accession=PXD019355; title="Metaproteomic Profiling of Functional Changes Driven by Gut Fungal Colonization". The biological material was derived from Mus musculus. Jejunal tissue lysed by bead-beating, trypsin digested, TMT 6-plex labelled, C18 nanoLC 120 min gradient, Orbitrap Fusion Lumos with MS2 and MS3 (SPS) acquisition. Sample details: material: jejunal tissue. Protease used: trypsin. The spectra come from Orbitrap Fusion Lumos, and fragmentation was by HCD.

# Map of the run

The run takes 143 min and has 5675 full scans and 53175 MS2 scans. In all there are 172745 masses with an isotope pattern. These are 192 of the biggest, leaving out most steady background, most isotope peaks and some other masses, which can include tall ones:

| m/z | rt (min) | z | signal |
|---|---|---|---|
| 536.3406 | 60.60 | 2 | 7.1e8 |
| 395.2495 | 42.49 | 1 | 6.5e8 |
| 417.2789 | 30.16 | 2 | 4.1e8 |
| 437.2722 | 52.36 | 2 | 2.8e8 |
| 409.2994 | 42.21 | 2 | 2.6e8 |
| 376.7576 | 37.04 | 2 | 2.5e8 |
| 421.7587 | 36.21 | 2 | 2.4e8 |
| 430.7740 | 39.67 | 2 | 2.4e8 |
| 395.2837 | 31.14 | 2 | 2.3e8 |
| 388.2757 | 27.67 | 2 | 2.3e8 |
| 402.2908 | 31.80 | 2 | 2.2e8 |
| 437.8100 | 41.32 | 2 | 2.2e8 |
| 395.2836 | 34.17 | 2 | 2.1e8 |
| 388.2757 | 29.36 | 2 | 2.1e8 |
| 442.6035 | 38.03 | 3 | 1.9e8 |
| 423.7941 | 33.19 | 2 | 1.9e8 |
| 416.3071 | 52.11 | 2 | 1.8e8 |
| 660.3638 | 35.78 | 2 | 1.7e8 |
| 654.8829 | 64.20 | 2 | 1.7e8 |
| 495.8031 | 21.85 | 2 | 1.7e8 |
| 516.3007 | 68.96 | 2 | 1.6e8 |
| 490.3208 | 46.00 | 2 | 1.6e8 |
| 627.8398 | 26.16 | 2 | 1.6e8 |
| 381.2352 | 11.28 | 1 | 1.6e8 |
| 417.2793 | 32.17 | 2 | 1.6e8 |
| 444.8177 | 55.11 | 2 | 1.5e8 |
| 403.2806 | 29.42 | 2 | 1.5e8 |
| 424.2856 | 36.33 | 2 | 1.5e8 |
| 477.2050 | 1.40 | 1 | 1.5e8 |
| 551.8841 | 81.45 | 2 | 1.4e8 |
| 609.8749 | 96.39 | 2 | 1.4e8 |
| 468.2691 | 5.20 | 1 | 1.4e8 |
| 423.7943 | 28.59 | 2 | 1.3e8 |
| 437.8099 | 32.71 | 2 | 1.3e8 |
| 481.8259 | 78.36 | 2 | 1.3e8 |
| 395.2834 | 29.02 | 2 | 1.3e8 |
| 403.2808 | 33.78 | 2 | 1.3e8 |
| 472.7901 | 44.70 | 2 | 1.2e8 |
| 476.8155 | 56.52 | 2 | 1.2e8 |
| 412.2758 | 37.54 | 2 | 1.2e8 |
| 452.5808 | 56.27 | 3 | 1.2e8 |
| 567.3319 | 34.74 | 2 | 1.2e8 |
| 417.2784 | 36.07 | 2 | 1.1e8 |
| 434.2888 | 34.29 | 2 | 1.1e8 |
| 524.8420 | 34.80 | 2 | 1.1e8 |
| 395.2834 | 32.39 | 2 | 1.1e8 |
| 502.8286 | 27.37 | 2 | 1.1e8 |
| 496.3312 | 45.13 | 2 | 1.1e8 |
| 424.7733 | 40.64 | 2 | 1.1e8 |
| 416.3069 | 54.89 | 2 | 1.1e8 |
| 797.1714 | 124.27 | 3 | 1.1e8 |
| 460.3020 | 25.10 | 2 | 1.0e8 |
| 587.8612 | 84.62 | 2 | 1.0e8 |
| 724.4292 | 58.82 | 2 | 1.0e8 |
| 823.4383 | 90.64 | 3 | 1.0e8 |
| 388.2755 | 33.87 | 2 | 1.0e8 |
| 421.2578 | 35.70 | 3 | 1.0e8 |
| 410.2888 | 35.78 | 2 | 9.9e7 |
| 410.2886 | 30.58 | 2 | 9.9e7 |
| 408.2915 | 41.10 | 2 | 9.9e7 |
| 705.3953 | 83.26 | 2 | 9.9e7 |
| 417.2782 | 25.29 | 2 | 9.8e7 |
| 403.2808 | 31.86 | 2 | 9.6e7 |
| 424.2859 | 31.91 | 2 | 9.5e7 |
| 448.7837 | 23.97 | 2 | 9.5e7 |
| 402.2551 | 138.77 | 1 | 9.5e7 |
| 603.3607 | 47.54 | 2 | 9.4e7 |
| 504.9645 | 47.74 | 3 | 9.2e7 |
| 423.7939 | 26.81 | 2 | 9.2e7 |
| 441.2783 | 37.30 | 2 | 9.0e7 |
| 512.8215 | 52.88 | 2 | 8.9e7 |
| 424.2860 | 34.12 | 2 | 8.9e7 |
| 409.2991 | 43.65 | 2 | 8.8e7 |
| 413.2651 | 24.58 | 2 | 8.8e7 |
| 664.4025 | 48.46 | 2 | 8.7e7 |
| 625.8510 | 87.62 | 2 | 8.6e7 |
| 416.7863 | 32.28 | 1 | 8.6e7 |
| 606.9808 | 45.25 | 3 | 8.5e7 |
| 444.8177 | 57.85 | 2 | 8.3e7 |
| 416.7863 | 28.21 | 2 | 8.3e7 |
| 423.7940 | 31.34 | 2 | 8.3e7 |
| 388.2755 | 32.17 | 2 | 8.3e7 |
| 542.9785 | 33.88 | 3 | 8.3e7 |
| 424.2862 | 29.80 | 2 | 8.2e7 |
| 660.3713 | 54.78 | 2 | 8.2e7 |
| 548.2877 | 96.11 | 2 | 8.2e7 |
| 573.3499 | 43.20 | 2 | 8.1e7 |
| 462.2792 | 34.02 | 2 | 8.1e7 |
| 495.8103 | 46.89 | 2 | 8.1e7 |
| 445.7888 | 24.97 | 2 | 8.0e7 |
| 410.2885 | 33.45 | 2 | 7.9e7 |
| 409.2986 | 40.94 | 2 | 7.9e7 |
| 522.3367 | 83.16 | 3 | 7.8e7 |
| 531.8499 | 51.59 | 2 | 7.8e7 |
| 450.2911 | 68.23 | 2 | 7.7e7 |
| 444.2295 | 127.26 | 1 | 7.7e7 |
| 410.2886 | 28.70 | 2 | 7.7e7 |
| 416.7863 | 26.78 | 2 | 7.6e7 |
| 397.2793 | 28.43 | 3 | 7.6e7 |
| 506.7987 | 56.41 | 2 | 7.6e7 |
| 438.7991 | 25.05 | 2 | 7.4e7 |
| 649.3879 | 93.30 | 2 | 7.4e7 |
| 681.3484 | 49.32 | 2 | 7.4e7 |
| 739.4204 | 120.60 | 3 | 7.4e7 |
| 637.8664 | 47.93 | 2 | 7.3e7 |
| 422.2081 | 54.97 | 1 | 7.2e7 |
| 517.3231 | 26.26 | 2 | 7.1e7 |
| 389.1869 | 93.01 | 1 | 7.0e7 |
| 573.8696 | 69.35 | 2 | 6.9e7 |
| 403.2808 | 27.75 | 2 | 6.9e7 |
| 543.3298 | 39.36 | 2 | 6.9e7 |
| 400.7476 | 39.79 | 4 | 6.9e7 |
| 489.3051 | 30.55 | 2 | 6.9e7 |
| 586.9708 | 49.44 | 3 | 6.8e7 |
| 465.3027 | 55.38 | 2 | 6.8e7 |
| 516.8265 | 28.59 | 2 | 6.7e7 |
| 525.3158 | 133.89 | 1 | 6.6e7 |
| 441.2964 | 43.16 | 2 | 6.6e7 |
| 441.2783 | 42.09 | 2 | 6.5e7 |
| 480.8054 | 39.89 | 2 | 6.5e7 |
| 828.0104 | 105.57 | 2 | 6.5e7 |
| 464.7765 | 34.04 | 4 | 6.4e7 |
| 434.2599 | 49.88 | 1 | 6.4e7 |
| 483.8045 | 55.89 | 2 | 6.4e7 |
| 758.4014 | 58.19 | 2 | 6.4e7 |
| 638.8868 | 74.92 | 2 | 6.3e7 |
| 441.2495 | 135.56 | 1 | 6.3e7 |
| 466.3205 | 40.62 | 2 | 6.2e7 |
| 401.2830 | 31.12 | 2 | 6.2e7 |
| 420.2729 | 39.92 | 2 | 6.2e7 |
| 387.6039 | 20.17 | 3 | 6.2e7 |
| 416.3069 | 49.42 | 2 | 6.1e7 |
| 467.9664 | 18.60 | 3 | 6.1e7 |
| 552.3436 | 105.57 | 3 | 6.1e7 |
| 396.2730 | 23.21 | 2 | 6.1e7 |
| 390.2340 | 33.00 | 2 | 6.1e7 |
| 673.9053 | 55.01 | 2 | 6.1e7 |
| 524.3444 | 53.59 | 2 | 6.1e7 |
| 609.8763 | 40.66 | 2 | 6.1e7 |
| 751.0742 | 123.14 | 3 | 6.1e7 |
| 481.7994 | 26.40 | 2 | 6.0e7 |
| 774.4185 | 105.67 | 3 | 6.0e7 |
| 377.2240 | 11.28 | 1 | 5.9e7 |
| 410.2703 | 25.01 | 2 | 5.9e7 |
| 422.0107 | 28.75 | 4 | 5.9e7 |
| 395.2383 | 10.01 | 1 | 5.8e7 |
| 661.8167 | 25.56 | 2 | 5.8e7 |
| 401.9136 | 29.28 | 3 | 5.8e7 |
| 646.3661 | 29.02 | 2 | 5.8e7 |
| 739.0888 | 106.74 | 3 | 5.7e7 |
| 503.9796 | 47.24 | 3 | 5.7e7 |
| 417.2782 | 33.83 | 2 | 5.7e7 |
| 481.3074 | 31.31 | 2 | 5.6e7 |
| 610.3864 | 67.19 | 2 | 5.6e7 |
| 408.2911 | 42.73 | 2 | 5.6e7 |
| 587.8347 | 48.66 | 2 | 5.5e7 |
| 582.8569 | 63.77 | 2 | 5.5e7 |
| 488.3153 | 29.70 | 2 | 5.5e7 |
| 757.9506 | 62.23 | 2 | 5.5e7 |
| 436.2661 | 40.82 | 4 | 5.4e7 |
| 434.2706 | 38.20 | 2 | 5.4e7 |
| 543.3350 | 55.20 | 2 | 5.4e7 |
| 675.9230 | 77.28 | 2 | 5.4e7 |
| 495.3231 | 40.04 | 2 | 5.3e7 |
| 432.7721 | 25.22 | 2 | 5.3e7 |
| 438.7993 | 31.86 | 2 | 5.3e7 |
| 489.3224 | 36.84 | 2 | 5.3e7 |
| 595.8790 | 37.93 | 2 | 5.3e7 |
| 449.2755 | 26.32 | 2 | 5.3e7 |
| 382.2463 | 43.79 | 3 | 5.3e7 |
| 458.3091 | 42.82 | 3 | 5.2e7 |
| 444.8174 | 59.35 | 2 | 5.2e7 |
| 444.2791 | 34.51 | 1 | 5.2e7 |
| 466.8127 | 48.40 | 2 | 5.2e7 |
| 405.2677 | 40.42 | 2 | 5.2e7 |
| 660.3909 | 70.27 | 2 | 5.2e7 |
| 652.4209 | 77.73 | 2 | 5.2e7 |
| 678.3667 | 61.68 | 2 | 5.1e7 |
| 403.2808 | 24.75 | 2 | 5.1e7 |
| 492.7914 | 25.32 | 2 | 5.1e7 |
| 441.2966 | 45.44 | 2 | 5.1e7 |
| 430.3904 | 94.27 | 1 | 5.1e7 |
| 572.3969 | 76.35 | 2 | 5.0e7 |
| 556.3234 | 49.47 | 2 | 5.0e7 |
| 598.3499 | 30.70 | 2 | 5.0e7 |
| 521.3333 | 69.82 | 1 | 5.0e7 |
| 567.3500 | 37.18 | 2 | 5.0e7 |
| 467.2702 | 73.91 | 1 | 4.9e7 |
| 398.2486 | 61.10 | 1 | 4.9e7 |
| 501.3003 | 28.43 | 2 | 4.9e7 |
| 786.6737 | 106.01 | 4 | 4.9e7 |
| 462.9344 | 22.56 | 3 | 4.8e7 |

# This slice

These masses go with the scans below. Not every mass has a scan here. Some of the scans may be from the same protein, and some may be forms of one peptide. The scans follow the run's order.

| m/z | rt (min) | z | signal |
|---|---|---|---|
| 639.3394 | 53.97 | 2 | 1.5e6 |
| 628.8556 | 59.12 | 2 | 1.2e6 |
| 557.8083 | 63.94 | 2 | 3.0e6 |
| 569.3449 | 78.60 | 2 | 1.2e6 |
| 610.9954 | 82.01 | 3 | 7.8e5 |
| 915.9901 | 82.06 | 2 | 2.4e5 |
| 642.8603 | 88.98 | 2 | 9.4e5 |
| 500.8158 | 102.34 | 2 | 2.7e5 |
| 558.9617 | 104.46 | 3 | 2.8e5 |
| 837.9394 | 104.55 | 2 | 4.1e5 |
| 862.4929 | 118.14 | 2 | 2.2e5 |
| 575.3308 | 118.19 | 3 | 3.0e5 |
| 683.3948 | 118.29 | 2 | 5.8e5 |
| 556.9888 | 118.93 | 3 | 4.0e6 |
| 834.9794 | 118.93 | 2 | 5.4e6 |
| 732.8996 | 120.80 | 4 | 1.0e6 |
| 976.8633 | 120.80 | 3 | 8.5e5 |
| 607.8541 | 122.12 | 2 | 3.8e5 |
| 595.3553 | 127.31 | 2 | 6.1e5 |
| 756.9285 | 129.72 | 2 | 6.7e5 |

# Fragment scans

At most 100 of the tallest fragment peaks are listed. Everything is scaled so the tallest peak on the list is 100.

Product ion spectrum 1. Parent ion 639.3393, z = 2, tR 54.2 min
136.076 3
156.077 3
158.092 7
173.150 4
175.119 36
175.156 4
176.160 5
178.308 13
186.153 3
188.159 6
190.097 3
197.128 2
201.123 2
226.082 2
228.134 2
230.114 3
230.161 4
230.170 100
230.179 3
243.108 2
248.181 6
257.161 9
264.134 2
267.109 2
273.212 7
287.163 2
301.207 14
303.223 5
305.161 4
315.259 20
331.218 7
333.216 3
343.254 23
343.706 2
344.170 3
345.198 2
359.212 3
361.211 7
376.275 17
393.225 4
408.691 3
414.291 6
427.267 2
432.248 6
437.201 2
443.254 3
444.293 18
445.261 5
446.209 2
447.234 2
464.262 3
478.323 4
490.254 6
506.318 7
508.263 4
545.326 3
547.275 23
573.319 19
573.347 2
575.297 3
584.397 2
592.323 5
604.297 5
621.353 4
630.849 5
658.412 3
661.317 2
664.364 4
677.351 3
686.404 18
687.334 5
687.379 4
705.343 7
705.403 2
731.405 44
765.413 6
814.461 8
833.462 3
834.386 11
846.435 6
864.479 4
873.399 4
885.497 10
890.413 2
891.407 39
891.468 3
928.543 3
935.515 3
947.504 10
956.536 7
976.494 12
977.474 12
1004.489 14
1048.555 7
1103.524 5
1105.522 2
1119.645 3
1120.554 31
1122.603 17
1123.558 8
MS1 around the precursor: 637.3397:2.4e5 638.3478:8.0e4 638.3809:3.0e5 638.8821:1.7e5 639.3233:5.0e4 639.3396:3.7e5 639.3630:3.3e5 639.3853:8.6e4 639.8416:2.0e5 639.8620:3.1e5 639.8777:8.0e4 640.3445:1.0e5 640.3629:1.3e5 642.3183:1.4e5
First choice: [TMT6plex]-AMDGTEGLVR
Match confidence: secure, 99%
Alternatives: -
Fragment matches: y1 175.119, y4 444.293, y7 731.405, y8 846.435, y9 977.474, b1 301.207, b2 432.248, b3 547.275, b4 604.297, b5 705.343, b6 834.386, b7 891.407, b8 1004.489, y1-NH3 158.092, y2-NH3 257.161, y4-NH3 427.267, b5-H2O 687.334, b7-H2O 873.399, a1 273.212, a5 677.351, a8 976.494, tag ion 230.170

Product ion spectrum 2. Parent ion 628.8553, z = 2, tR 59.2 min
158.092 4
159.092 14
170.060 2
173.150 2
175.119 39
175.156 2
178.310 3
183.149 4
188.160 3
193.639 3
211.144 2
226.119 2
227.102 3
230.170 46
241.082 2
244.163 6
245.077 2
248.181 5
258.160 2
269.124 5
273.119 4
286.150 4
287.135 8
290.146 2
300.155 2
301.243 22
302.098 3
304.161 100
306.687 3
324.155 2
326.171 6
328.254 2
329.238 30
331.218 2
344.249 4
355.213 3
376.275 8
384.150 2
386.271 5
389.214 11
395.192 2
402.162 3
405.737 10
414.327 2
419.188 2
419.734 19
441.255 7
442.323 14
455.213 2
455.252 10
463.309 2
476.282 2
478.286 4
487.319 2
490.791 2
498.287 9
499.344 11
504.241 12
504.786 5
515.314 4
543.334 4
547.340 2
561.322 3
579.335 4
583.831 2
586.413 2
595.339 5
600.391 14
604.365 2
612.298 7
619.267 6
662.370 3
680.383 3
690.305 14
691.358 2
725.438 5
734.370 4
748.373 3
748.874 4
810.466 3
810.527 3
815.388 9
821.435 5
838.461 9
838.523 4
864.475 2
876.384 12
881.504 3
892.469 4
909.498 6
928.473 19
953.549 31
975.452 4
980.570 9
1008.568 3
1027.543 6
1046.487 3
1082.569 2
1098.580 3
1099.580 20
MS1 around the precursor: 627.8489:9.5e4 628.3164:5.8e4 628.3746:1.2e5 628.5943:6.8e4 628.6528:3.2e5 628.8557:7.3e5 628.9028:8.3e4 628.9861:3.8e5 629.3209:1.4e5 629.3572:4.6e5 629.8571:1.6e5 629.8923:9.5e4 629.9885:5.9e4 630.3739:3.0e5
First choice: [TMT6plex]-VIGEPIDER
Match confidence: secure, 99%
Alternatives: -
Fragment matches: y1 175.119, y2 304.161, y3 419.188, y7 815.388, y8 928.473, b1 329.238, b2 442.323, b3 499.344, b5 725.438, b6 838.523, b7 953.549, y1-NH3 158.092, y2-H2O 286.150, y2-NH3 287.135, y3-NH3 402.162, y5-NH3 612.298, a1 301.243, a2 414.327, a6 810.527, int(PI-CO) 183.149, int(PI) 211.144, int(EP) 227.102, int(DE) 245.077, int(IGE) 300.155, int(PID) 326.171, int(EPID) 455.213, tag ion 230.170

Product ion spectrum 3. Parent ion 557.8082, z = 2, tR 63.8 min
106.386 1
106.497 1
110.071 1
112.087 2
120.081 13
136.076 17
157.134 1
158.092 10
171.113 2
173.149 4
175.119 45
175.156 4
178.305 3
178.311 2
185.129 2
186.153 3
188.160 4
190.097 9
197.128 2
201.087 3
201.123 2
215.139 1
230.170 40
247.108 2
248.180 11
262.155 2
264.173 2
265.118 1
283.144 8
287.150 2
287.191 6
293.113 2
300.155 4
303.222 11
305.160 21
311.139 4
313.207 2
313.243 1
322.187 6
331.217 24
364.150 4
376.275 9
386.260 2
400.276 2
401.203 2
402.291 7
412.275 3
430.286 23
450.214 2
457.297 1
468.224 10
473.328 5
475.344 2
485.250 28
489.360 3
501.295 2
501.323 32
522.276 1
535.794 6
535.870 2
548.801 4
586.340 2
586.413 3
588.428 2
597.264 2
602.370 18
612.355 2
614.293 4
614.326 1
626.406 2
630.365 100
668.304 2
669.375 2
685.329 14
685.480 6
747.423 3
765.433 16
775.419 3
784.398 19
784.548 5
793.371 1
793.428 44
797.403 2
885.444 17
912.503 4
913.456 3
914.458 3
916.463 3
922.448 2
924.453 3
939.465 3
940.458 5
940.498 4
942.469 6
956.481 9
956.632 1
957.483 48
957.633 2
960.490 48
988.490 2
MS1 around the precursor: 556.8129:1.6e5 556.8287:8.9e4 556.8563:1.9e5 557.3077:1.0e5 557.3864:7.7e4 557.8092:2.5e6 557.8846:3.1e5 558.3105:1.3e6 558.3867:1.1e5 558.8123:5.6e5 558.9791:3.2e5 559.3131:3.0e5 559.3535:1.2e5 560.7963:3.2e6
First choice: [TMT6plex]-TVAEYFR
Match confidence: secure, 99%
Alternatives: -
Fragment matches: y1 175.119, y2 322.187, y3 485.250, y4 614.293, y5 685.329, y6 784.398, b1 331.217, b2 430.286, b3 501.323, b4 630.365, b5 793.428, b6 940.498, y1-NH3 158.092, y2-NH3 305.160, y3-NH3 468.224, y4-NH3 597.264, y5-NH3 668.304, b2-H2O 412.275, b4-H2O 612.355, b5-H2O 775.419, a1 303.222, a2 402.291, a3 473.328, a4 602.370, a5 765.433, a6 912.503, prec-H2O^2 548.801, int(VA) 171.113, int(AE) 201.087, int(EY-CO) 265.118, int(YF-CO) 283.144, int(EY) 293.113, int(VAE) 300.155, int(YF) 311.139, int(AEY) 364.150, Imm-R-NH3 112.087, Imm-F 120.081, Imm-Y 136.076, tag ion 230.170

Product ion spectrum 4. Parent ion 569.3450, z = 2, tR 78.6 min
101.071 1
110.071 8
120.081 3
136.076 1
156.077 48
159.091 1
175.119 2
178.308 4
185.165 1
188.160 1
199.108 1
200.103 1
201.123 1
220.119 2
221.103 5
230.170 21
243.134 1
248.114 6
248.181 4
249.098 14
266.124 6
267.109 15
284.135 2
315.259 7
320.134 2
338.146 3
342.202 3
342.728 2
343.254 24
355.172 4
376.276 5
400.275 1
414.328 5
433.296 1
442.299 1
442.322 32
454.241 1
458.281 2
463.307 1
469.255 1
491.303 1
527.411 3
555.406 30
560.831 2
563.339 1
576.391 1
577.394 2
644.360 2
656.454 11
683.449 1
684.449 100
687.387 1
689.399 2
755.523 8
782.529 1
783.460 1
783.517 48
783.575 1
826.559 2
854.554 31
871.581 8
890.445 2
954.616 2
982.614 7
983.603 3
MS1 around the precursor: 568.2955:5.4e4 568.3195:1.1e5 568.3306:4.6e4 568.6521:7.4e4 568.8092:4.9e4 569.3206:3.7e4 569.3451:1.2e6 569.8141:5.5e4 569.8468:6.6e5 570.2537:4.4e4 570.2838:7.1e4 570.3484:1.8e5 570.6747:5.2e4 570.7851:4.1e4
First choice: [TMT6plex]-LVLEVAQH
Match confidence: secure, 99%
Alternatives: -
Fragment matches: y1 156.077, y2 284.135, y3 355.172, y4 454.241, b1 343.254, b2 442.322, b3 555.406, b4 684.449, b5 783.517, b6 854.554, b7 982.614, y2-H2O 266.124, y2-NH3 267.109, y3-NH3 338.146, a1 315.259, a2 414.328, a3 527.411, a4 656.454, a5 755.523, a6 826.559, a7 954.616, prec-NH3^2 560.831, int(AQ) 200.103, int(LE) 243.134, int(VLE) 342.202, Imm-Q 101.071, Imm-H 110.071, tag ion 230.170

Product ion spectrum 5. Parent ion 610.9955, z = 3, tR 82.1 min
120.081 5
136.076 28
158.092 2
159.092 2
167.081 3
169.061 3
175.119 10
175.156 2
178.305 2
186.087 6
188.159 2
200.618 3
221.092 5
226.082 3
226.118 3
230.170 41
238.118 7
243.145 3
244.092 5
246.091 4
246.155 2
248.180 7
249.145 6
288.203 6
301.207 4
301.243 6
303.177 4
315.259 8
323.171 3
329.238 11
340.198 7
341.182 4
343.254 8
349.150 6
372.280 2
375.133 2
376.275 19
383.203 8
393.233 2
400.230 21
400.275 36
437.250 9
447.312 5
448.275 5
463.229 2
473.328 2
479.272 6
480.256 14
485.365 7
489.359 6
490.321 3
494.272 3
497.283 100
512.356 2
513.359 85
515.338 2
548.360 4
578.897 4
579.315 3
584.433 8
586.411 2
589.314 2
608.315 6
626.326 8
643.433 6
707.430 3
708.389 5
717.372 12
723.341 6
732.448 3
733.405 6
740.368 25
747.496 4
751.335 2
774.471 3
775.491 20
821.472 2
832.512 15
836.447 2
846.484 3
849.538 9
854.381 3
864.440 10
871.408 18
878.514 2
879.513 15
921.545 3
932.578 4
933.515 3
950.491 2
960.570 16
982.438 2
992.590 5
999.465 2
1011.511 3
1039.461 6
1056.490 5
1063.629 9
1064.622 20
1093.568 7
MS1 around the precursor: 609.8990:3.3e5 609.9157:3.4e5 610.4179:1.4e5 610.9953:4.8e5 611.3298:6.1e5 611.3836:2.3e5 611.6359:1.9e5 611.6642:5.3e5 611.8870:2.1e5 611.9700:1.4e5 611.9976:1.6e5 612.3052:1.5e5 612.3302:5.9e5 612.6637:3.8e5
First choice: [TMT6plex]-VALVYGQMNEPPGAR
Match confidence: secure, 99%
Alternatives: -
Fragment matches: y1 175.119, y2 246.155, y3 303.177, y4 400.230, y4^2 200.618, y5 497.283, y5^2 249.145, y6 626.326, y7 740.368, y8 871.408, y9 999.465, y10 1056.490, b1 329.238, b2 400.275, b3 513.359, b5 775.491, b6 832.512, b7 960.570, y1-NH3 158.092, y4-NH3 383.203, y5-NH3 480.256, y6-H2O 608.315, y7-NH3 723.341, y8-NH3 854.381, y9-NH3 982.438, y10-NH3 1039.461, a1 301.243, a2 372.280, a3 485.365, a5 747.496, a7 932.578, int(GQ) 186.087, int(YG) 221.092, int(NE-H2O) 226.082, int(PGA) 226.118, int(NE) 244.092, int(MN) 246.091, int(PPGA) 323.171, int(YGQ) 349.150, int(MNE) 375.133, Imm-Y 136.076, tag ion 230.170

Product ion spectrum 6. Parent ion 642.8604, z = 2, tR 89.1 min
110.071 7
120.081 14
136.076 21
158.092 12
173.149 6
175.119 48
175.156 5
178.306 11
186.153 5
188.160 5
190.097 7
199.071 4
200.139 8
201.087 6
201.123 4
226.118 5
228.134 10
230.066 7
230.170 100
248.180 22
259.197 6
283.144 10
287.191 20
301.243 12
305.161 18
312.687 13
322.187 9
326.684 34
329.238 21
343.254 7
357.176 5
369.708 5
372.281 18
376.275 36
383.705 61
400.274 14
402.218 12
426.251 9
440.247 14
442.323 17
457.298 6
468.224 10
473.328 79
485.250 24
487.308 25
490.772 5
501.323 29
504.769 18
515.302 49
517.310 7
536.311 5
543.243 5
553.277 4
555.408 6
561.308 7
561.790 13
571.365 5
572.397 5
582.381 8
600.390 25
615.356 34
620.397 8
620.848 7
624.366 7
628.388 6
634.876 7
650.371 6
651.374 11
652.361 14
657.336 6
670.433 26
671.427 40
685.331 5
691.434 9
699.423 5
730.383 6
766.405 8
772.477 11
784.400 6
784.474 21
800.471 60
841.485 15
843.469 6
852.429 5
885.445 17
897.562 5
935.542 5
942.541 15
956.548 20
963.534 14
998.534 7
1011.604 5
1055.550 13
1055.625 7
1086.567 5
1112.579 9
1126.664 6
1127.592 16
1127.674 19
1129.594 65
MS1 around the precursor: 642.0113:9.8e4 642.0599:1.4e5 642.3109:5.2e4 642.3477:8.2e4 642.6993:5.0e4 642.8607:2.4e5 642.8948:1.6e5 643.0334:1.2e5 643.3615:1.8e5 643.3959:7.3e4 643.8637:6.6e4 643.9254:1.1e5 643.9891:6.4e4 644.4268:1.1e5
Against scan 3, this peptide measures about 170.10 Da heavier. Shared peaks include that scan's y1, y2, y3, y5 and y6. Shifted by that mass: scan 3's b1 to 501.323 (b3 here), b2 to 600.390 (b4 here), b3 to 671.427 (b5 here), b4 to 800.471 (b6 here), b5 to 963.534 (b7 here).
First choice: [TMT6plex]-GLTVAEYFR
Match confidence: secure, 99%
Alternatives: -
Fragment matches: y1 175.119, y2 322.187, y3 485.250, y5 685.331, y6 784.400, y7 885.445, y8 998.534, b1 287.191, b2 400.274, b3 501.323, b4 600.390, b5 671.427, b6 800.471, b7 963.534, y1-NH3 158.092, y2-NH3 305.161, y3-NH3 468.224, b4-H2O 582.381, a1 259.197, a2 372.281, a3 473.328, a4 572.397, a6 772.477, a7 935.542, Imm-F 120.081, Imm-Y 136.076, tag ion 230.170

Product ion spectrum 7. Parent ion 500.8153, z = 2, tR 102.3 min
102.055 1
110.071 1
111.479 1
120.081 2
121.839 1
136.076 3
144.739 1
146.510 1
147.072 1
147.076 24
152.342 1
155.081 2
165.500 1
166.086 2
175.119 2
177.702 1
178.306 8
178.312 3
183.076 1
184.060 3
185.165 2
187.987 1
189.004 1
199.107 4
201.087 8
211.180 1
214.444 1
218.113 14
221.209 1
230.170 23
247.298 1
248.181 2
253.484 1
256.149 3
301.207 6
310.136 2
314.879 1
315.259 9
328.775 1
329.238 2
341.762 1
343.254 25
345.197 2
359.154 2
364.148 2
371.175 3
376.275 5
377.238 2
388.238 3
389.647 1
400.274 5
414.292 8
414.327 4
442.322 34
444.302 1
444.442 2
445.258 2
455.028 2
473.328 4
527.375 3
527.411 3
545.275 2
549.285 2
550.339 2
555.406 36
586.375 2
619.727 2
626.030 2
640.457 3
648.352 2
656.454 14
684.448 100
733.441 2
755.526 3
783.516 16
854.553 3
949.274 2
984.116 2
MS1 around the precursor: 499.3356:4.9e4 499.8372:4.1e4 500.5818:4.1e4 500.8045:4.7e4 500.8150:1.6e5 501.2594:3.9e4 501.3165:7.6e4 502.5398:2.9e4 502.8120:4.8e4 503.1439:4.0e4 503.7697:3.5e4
Compared with scan 4, the neutral mass is about 137.06 Da lighter. The peaks in common include scan 4's b1, b2, b3, b4, b5 and b6. Moved by the same mass: that scan's y2 to 147.076 (y1 here), y3 to 218.113 (y2 here).
First choice: [TMT6plex]-LVLEVAQ
Match confidence: probable, 95%
Alternatives: -
Fragment matches: y1 147.076, y2 218.113, b1 343.254, b2 442.322, b3 555.406, b4 684.448, b5 783.516, b6 854.553, y2-NH3 201.087, a1 315.259, a2 414.327, a3 527.411, a4 656.454, a5 755.526, Imm-E 102.055, tag ion 230.170

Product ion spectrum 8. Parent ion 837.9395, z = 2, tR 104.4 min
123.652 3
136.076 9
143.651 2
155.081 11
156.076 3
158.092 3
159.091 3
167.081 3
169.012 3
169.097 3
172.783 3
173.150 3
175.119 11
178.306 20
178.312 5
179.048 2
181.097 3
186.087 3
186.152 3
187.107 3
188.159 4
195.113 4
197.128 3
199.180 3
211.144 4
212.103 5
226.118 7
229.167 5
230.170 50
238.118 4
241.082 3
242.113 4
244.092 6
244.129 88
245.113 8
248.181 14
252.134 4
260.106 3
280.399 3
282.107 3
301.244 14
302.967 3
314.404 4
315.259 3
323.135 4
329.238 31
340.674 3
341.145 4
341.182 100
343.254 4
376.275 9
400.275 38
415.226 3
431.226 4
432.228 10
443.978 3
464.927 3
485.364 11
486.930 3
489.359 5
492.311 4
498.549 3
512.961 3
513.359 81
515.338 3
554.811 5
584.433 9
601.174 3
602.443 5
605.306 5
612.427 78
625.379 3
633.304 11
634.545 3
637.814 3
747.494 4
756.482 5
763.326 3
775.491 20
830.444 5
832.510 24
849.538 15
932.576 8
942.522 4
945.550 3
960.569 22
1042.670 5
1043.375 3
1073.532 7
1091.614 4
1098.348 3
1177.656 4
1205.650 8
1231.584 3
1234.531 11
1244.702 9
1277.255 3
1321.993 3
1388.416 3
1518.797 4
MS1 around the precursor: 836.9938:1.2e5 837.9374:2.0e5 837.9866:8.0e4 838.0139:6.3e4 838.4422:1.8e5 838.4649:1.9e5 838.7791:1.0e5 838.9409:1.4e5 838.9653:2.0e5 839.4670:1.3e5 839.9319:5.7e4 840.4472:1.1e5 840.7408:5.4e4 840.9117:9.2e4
Against scan 5, this peptide measures about 156.10 Da lighter. The peaks in common include that scan's b1, b2, b3, b5, b6 and b7. Shifted by that mass: that scan's y4 to 244.129 (y3 here), y5 to 341.182 (y4 here).
First choice: [TMT6plex]-VALVYGQMNEPPGA
Match confidence: secure, 99%
Alternatives: -
Fragment matches: y3 244.129, y4 341.182, b1 329.238, b2 400.275, b3 513.359, b4 612.427, b5 775.491, b6 832.510, b7 960.569, b8 1091.614, b9 1205.650, y3-H2O 226.118, a1 301.244, a3 485.364, a4 584.433, a5 747.494, a7 932.576, a9 1177.656, int(PG) 155.081, int(GQ-CO) 158.092, int(GQ) 186.087, int(PP) 195.113, int(NE) 244.092, int(PPG) 252.134, int(QM) 260.106, int(NEP-H2O) 323.135, int(NEP) 341.145, Imm-Y 136.076, tag ion 230.170

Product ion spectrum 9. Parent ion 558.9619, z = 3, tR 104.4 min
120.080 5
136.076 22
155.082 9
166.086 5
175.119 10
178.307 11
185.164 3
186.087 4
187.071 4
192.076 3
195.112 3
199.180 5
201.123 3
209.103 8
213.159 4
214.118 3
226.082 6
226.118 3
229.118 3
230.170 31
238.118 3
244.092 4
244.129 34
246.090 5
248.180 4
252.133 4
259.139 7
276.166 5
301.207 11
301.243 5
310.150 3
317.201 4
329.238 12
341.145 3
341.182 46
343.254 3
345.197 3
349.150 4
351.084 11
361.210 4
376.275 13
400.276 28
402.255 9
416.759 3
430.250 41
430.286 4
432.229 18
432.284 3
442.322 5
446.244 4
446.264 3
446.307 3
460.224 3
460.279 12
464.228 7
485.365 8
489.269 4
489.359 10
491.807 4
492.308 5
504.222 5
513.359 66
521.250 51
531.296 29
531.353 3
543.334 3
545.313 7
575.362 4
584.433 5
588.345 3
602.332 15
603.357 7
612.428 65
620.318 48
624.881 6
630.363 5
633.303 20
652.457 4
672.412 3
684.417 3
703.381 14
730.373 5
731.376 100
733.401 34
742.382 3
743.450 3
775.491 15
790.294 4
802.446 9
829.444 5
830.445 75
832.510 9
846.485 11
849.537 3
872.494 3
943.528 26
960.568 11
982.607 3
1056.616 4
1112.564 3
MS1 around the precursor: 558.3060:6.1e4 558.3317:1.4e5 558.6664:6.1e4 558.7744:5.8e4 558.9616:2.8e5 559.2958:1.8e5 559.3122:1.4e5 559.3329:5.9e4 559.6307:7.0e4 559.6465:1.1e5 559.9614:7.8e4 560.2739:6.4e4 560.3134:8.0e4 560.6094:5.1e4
The same neutral mass as scan 8, in a different charge state and at about the same time. Recurring here: that scan's b2, b3, b4, b5, b6, b7, y3 and y4.
First choice: [TMT6plex]-VALVYGQMNEPPGA
Match confidence: secure, 99%
Alternatives: -
Fragment matches: y3 244.129, y4 341.182, b1 329.238, b2 400.276, b3 513.359, b4 612.428, b5 775.491, b6 832.510, b7 960.568, y3-H2O 226.118, a1 301.243, a3 485.365, a4 584.433, int(PPG) 252.133, int(NEP) 341.145, int(YGQ) 349.150, Imm-Y 136.076, tag ion 230.170

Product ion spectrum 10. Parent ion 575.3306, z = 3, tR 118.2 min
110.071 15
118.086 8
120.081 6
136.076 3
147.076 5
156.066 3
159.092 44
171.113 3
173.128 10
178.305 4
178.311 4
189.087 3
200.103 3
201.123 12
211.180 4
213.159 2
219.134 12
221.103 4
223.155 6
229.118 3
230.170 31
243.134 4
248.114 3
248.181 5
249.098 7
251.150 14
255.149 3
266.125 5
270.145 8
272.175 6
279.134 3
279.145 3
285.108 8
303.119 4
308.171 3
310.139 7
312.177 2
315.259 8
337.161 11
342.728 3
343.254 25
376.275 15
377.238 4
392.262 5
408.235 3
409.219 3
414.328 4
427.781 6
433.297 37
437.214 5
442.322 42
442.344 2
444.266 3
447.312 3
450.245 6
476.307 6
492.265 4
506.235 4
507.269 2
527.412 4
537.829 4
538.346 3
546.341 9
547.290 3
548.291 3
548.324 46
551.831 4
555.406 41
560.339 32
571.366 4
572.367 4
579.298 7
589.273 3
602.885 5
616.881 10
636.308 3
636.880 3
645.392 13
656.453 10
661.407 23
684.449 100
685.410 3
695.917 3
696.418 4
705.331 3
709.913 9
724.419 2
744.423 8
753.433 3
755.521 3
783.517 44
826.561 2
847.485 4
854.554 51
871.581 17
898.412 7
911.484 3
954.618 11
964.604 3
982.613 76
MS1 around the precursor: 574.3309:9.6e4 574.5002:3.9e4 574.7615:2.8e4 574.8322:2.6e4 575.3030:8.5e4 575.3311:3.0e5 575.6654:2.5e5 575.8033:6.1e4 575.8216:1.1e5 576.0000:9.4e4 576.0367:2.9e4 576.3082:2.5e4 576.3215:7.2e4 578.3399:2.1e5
Compared with scan 4, the neutral mass is about 586.29 Da heavier. Recurring here: scan 4's b1, b2, b3, b4, b5, b6 and b7.
First choice: [TMT6plex]-LVLEVAQHLGESTV
Match confidence: secure, 99%
Alternatives: -
Fragment matches: y1 118.086, y2 219.134, b1 343.254, b2 442.322, b3 555.406, b4 684.449, b5 783.517, b6 854.554, b7 982.613, b8^2 560.339, b9^2 616.881, b10^2 645.392, b11^2 709.913, b12^2 753.433, y2-H2O 201.123, b7-H2O 964.604, b8-NH3^2 551.831, b10-NH3^2 636.880, b12-H2O^2 744.423, a1 315.259, a2 414.328, a3 527.412, a4 656.453, a5 755.521, a6 826.561, a7 954.618, int(VA) 171.113, int(ST) 189.087, int(AQ) 200.103, int(VL) 213.159, int(HL-CO) 223.155, int(EV) 229.118, int(LE) 243.134, int(HL) 251.150, int(QH) 266.125, int(HLG) 308.171, int(AQH) 337.161, int(HLGE) 437.214, int(AQHL) 450.245, Imm-H 110.071, tag ion 230.170

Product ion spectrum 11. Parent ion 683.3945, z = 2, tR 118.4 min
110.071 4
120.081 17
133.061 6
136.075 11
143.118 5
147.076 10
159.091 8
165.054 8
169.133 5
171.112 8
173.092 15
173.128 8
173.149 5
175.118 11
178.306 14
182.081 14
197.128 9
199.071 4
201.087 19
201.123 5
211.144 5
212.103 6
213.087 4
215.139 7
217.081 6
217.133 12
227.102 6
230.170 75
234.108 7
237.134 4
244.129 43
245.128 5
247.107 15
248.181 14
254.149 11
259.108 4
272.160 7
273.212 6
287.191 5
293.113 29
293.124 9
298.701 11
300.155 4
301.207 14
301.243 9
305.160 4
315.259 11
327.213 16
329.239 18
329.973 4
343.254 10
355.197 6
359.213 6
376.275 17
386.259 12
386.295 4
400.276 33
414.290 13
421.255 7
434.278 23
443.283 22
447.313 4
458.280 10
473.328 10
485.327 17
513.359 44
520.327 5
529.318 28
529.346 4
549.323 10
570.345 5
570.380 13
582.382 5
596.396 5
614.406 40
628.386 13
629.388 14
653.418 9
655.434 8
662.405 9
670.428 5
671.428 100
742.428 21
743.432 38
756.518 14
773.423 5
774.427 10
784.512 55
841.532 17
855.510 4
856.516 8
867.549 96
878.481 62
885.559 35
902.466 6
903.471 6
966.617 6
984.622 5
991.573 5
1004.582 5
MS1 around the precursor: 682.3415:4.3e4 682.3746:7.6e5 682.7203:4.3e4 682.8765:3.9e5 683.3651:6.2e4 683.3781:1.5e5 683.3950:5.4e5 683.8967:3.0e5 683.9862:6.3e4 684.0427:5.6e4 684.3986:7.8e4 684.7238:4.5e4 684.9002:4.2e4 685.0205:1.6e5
First choice: [TMT6plex]-VALTGLTVAEY
Match confidence: secure, 99%
Alternatives: -
Fragment matches: y1 182.081, b1 329.239, b2 400.276, b3 513.359, b4 614.406, b5 671.428, b6 784.512, b7 885.559, b8 984.622, y2-H2O 293.113, b4-H2O 596.396, b5-H2O 653.418, b7-H2O 867.549, b8-H2O 966.617, a1 301.243, a6 756.518, int(LTG-H2O) 254.149, int(LTG) 272.160, int(VAE) 300.155, Imm-Y 136.075, tag ion 230.170

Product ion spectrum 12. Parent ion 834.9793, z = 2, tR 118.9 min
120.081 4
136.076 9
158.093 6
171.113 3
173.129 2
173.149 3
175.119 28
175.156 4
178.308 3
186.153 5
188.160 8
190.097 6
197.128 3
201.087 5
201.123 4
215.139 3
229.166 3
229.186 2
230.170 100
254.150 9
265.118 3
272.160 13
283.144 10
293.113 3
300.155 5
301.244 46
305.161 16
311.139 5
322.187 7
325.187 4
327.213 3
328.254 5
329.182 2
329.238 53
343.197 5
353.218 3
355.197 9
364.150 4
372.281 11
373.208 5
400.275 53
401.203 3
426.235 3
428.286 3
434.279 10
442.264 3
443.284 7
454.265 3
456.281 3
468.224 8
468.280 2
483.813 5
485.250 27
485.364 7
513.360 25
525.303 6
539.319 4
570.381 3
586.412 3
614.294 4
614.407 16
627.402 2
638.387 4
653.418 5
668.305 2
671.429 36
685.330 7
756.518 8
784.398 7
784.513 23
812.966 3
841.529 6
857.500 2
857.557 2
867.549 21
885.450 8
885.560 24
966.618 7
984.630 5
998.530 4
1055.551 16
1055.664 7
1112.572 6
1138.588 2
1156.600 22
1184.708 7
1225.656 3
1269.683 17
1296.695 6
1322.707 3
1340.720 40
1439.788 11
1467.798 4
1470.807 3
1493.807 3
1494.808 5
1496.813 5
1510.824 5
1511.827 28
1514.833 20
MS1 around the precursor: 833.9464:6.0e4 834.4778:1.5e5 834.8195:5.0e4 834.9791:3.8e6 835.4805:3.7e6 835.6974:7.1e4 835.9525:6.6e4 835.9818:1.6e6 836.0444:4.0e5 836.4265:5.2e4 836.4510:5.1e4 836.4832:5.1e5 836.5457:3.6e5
Compared with scan 11, the neutral mass is about 303.17 Da heavier. Recurring here: scan 11's b1, b2, b3, b4, b5, b6, b7 and b8. Shifted by that mass: that scan's y1 to 485.250 (y3 here).
First choice: [TMT6plex]-VALTGLTVAEYFR
Match confidence: secure, 99%
Alternatives: -
Fragment matches: y1 175.119, y2 322.187, y3 485.250, y4 614.294, y5 685.330, y6 784.398, y7 885.450, y8 998.530, y9 1055.551, y10 1156.600, y11 1269.683, y12 1340.720, b1 329.238, b2 400.275, b3 513.360, b4 614.407, b5 671.429, b6 784.513, b7 885.560, b8 984.630, b9 1055.664, b10 1184.708, y1-NH3 158.093, y2-NH3 305.161, y3-NH3 468.224, y5-NH3 668.305, y10-H2O 1138.588, y12-H2O 1322.707, b5-H2O 653.418, b7-H2O 867.549, b8-H2O 966.618, a1 301.244, a2 372.281, a3 485.364, a4 586.412, a6 756.518, int(GL) 171.113, int(TV-CO) 173.129, int(LT-H2O) 197.128, int(AE) 201.087, int(TV) 201.123, int(LT) 215.139, int(LTG-H2O) 254.150, int(EY-CO) 265.118, int(LTG) 272.160, int(YF-CO) 283.144, int(EY) 293.113, int(VAE) 300.155, int(YF) 311.139, int(ALTG) 343.197, int(AEY) 364.150, int(TGLT) 373.208, int(TVAE) 401.203, Imm-F 120.081, Imm-Y 136.076, tag ion 230.170

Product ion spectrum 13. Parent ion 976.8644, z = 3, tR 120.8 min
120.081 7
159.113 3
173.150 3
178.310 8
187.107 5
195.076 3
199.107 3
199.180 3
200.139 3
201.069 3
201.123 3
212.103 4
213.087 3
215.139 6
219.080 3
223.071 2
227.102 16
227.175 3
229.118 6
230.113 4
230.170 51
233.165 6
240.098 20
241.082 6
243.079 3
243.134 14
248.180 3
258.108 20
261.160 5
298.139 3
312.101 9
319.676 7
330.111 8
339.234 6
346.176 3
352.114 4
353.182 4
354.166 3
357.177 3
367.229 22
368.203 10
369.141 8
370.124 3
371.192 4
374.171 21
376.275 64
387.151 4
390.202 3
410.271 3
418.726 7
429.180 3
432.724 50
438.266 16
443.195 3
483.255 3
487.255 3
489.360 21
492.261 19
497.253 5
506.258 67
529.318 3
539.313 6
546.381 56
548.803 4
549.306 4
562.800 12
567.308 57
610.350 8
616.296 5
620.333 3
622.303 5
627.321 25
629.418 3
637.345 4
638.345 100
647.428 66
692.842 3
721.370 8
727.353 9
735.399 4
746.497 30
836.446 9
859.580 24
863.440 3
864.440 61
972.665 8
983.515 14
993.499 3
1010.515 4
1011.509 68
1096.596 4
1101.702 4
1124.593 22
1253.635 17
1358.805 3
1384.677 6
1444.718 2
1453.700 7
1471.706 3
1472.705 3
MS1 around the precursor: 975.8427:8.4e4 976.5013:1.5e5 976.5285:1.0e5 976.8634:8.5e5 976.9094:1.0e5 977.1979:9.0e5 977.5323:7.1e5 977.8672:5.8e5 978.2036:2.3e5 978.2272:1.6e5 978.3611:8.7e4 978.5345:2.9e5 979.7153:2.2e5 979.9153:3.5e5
First choice: [TMT6plex]-HAEAPEFIEMSVEQEILVTGIK[TMT6plex]
Match confidence: secure, 99%
Alternatives: -
Fragment matches: y1 376.275, y2 489.360, y3 546.381, y4 647.428, y5 746.497, y6 859.580, y7 972.665, y8 1101.702, y10 1358.805, b1 367.229, b2 438.266, b3 567.308, b4 638.345, b4^2 319.676, b5 735.399, b5^2 368.203, b6 864.440, b6^2 432.724, b7 1011.509, b7^2 506.258, b8 1124.593, b8^2 562.800, b9 1253.635, b9^2 627.321, b10 1384.677, b10^2 692.842, b11 1471.706, y4-H2O 629.418, b4-H2O 620.333, b7-H2O 993.499, b7-H2O^2 497.253, b11-H2O 1453.700, b11-H2O^2 727.353, a1 339.234, a2 410.271, a3 539.313, a4 610.350, a6 836.446, a7 983.515, a8 1096.596, int(SV-CO) 159.113, int(SV) 187.107, int(PE-CO) 199.107, int(IL-CO) 199.180, int(MS-H2O) 201.069, int(VT) 201.123, int(IE-CO) 215.139, int(MS) 219.080, int(PE) 227.102, int(IL) 227.175, int(VE) 229.118, int(EQ-CO) 230.113, int(FI-CO) 233.165, int(EQ-H2O) 240.098, int(IE) 243.134, int(EQ) 258.108, int(FI) 261.160, int(EAP) 298.139, int(QEI-H2O) 353.182, int(VEQ) 357.177, int(EQE-H2O) 369.141, int(QEI) 371.192, int(PEF) 374.171, int(EQE) 387.151, int(EFI) 390.202, int(PEFI) 487.255, int(PEFIE) 616.296, Imm-F 120.081, tag ion 230.170, b11+i 1472.705

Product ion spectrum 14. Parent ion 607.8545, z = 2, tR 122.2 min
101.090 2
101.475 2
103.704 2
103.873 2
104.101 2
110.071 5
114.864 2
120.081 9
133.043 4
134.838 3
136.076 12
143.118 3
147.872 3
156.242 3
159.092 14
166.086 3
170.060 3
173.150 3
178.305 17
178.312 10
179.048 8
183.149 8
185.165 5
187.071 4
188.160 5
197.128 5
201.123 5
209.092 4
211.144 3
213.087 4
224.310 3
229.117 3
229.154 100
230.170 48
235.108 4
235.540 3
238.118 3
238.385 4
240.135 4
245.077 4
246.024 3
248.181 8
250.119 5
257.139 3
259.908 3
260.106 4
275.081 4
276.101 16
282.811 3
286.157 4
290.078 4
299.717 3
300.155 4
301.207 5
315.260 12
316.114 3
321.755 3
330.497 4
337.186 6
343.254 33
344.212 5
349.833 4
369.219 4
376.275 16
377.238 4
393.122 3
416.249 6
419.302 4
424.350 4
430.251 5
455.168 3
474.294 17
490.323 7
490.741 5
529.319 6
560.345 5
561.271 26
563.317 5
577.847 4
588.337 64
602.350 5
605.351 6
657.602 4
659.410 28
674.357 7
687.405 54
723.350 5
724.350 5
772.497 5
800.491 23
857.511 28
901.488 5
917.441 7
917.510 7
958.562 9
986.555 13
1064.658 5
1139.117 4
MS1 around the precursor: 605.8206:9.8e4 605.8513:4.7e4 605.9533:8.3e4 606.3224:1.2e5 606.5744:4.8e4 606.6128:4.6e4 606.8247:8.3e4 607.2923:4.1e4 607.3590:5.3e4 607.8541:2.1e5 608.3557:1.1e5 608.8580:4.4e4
First choice: [TMT6plex]-IMNVIGEPI
Match confidence: secure, 99%
Alternatives: -
Fragment matches: y2 229.154, b1 343.254, b2 474.294, b3 588.337, b4 687.405, b5 800.491, b6 857.511, b7 986.555, y2-H2O 211.144, a1 315.260, a3 560.345, a4 659.410, a5 772.497, a7 958.562, int(IGE) 300.155, tag ion 230.170

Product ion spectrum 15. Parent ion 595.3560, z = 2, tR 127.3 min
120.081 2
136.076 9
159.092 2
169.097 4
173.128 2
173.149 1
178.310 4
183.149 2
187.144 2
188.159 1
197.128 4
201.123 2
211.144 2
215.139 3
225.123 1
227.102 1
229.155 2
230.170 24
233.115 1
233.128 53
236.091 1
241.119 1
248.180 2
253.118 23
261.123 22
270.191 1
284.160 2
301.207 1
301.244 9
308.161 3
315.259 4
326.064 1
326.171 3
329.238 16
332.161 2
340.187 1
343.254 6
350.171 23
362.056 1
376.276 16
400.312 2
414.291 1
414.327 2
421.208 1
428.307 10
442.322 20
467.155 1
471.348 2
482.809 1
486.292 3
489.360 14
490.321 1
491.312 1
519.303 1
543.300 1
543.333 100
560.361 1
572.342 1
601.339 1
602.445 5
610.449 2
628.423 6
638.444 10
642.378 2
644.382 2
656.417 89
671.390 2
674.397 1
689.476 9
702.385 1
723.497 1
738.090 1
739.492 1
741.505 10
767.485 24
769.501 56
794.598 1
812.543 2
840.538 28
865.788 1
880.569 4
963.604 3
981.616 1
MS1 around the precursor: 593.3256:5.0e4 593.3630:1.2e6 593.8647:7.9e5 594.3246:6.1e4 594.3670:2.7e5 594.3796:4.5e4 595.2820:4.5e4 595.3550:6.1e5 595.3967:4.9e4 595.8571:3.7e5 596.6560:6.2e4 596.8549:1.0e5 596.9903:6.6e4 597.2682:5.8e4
First choice: [TMT6plex]-VVDLLAPYA
Match confidence: secure, 99%
Alternatives: -
Fragment matches: y2 253.118, y3 350.171, y4 421.208, b1 329.238, b2 428.307, b3 543.333, b4 656.417, b5 769.501, b6 840.538, y3-H2O 332.161, a1 301.244, a2 400.312, a4 628.423, a5 741.505, a6 812.543, int(AP) 169.097, int(PY-CO) 233.128, int(PY) 261.123, Imm-Y 136.076, tag ion 230.170

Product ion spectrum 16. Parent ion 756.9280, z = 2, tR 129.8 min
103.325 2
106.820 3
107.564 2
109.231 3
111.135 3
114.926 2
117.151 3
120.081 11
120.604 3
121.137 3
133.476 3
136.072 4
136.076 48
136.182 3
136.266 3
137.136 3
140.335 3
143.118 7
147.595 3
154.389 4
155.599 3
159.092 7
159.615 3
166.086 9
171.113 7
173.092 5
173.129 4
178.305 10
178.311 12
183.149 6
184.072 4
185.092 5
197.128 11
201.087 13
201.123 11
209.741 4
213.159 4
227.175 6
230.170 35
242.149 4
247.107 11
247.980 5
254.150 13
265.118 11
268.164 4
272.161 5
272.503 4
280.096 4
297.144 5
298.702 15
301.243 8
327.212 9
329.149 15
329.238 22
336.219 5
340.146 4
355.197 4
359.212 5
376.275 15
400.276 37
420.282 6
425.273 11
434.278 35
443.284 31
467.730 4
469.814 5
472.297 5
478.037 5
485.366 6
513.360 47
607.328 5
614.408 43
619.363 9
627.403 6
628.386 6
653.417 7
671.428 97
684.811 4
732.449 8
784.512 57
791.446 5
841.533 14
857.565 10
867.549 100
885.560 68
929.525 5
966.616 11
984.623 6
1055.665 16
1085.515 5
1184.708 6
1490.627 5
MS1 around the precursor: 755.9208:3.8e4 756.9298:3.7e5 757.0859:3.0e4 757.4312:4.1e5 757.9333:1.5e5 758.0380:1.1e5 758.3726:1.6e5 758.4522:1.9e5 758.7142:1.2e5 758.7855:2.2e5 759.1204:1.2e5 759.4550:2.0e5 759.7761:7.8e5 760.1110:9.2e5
Compared with scan 11, the neutral mass is about 147.07 Da heavier. Recurring here: scan 11's b1, b2, b3, b4, b5, b6, b7 and b8. Moved by the same mass: scan 11's y1 to 329.149 (y2 here).
First choice: [TMT6plex]-VALTGLTVAEYF
Match confidence: secure, 99%
Alternatives: -
Fragment matches: y1 166.086, y2 329.149, b1 329.238, b2 400.276, b3 513.360, b4 614.408, b5 671.428, b6 784.512, b7 885.560, b8 984.623, b9 1055.665, b10 1184.708, b5-H2O 653.417, b7-H2O 867.549, b8-H2O 966.616, a1 301.243, a3 485.366, a7 857.565, int(GL-CO) 143.118, int(GL) 171.113, int(AE-CO) 173.092, int(TV-CO) 173.129, int(AE) 201.087, int(TV) 201.123, int(LTG-H2O) 254.150, int(LTG) 272.161, Imm-F 120.081, Imm-Y 136.076, tag ion 230.170

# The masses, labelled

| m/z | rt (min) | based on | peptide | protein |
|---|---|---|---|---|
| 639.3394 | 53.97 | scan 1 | [TMT6plex]-AMDGTEGLVR | Atp5f1b |
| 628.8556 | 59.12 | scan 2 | [TMT6plex]-VIGEPIDER | Atp5f1b |
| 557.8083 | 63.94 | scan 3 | [TMT6plex]-TVAEYFR | Atp5f1b |
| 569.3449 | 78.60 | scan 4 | [TMT6plex]-LVLEVAQH | Atp5f1b |
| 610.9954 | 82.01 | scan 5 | [TMT6plex]-VALVYGQMNEPPGAR | Atp5f1b |
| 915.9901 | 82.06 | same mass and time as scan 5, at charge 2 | [TMT6plex]-VALVYGQMNEPPGAR | Atp5f1b |
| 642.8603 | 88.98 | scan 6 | [TMT6plex]-GLTVAEYFR | Atp5f1b |
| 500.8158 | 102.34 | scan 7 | [TMT6plex]-LVLEVAQ | Atp5f1b |
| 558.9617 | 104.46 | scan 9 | [TMT6plex]-VALVYGQMNEPPGA | Atp5f1b |
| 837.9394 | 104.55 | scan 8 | [TMT6plex]-VALVYGQMNEPPGA | Atp5f1b |
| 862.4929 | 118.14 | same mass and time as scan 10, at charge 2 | [TMT6plex]-LVLEVAQHLGESTV | Atp5f1b |
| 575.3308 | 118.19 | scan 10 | [TMT6plex]-LVLEVAQHLGESTV | Atp5f1b |
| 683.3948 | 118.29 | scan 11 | [TMT6plex]-VALTGLTVAEY | Atp5f1b |
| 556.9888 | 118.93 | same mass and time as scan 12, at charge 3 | [TMT6plex]-VALTGLTVAEYFR | Atp5f1b |
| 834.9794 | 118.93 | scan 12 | [TMT6plex]-VALTGLTVAEYFR | Atp5f1b |
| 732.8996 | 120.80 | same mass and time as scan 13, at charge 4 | [TMT6plex]-HAEAPEFIEMSVEQEILVTGIK[TMT6plex] | Atp5f1b |
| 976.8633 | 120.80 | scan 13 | [TMT6plex]-HAEAPEFIEMSVEQEILVTGIK[TMT6plex] | Atp5f1b |
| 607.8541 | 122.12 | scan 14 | [TMT6plex]-IMNVIGEPI | Atp5f1b |
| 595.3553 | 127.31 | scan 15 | [TMT6plex]-VVDLLAPYA | Atp5f1b |
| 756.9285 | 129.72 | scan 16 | [TMT6plex]-VALTGLTVAEYF | Atp5f1b |

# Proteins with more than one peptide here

- Scans 1, 2, 3, 4, 5, 6, 7, 8, 9, 10, 11, 12, 13, 14, 15 and 16: 15 peptides of ATP synthase F(1) complex catalytic subunit beta, mitochondrial (Atp5f1b, P56480). These scans cover residues 95-108, 112-121, 144-155, 167-197, 265-279 and 282-294 of its 529 residues.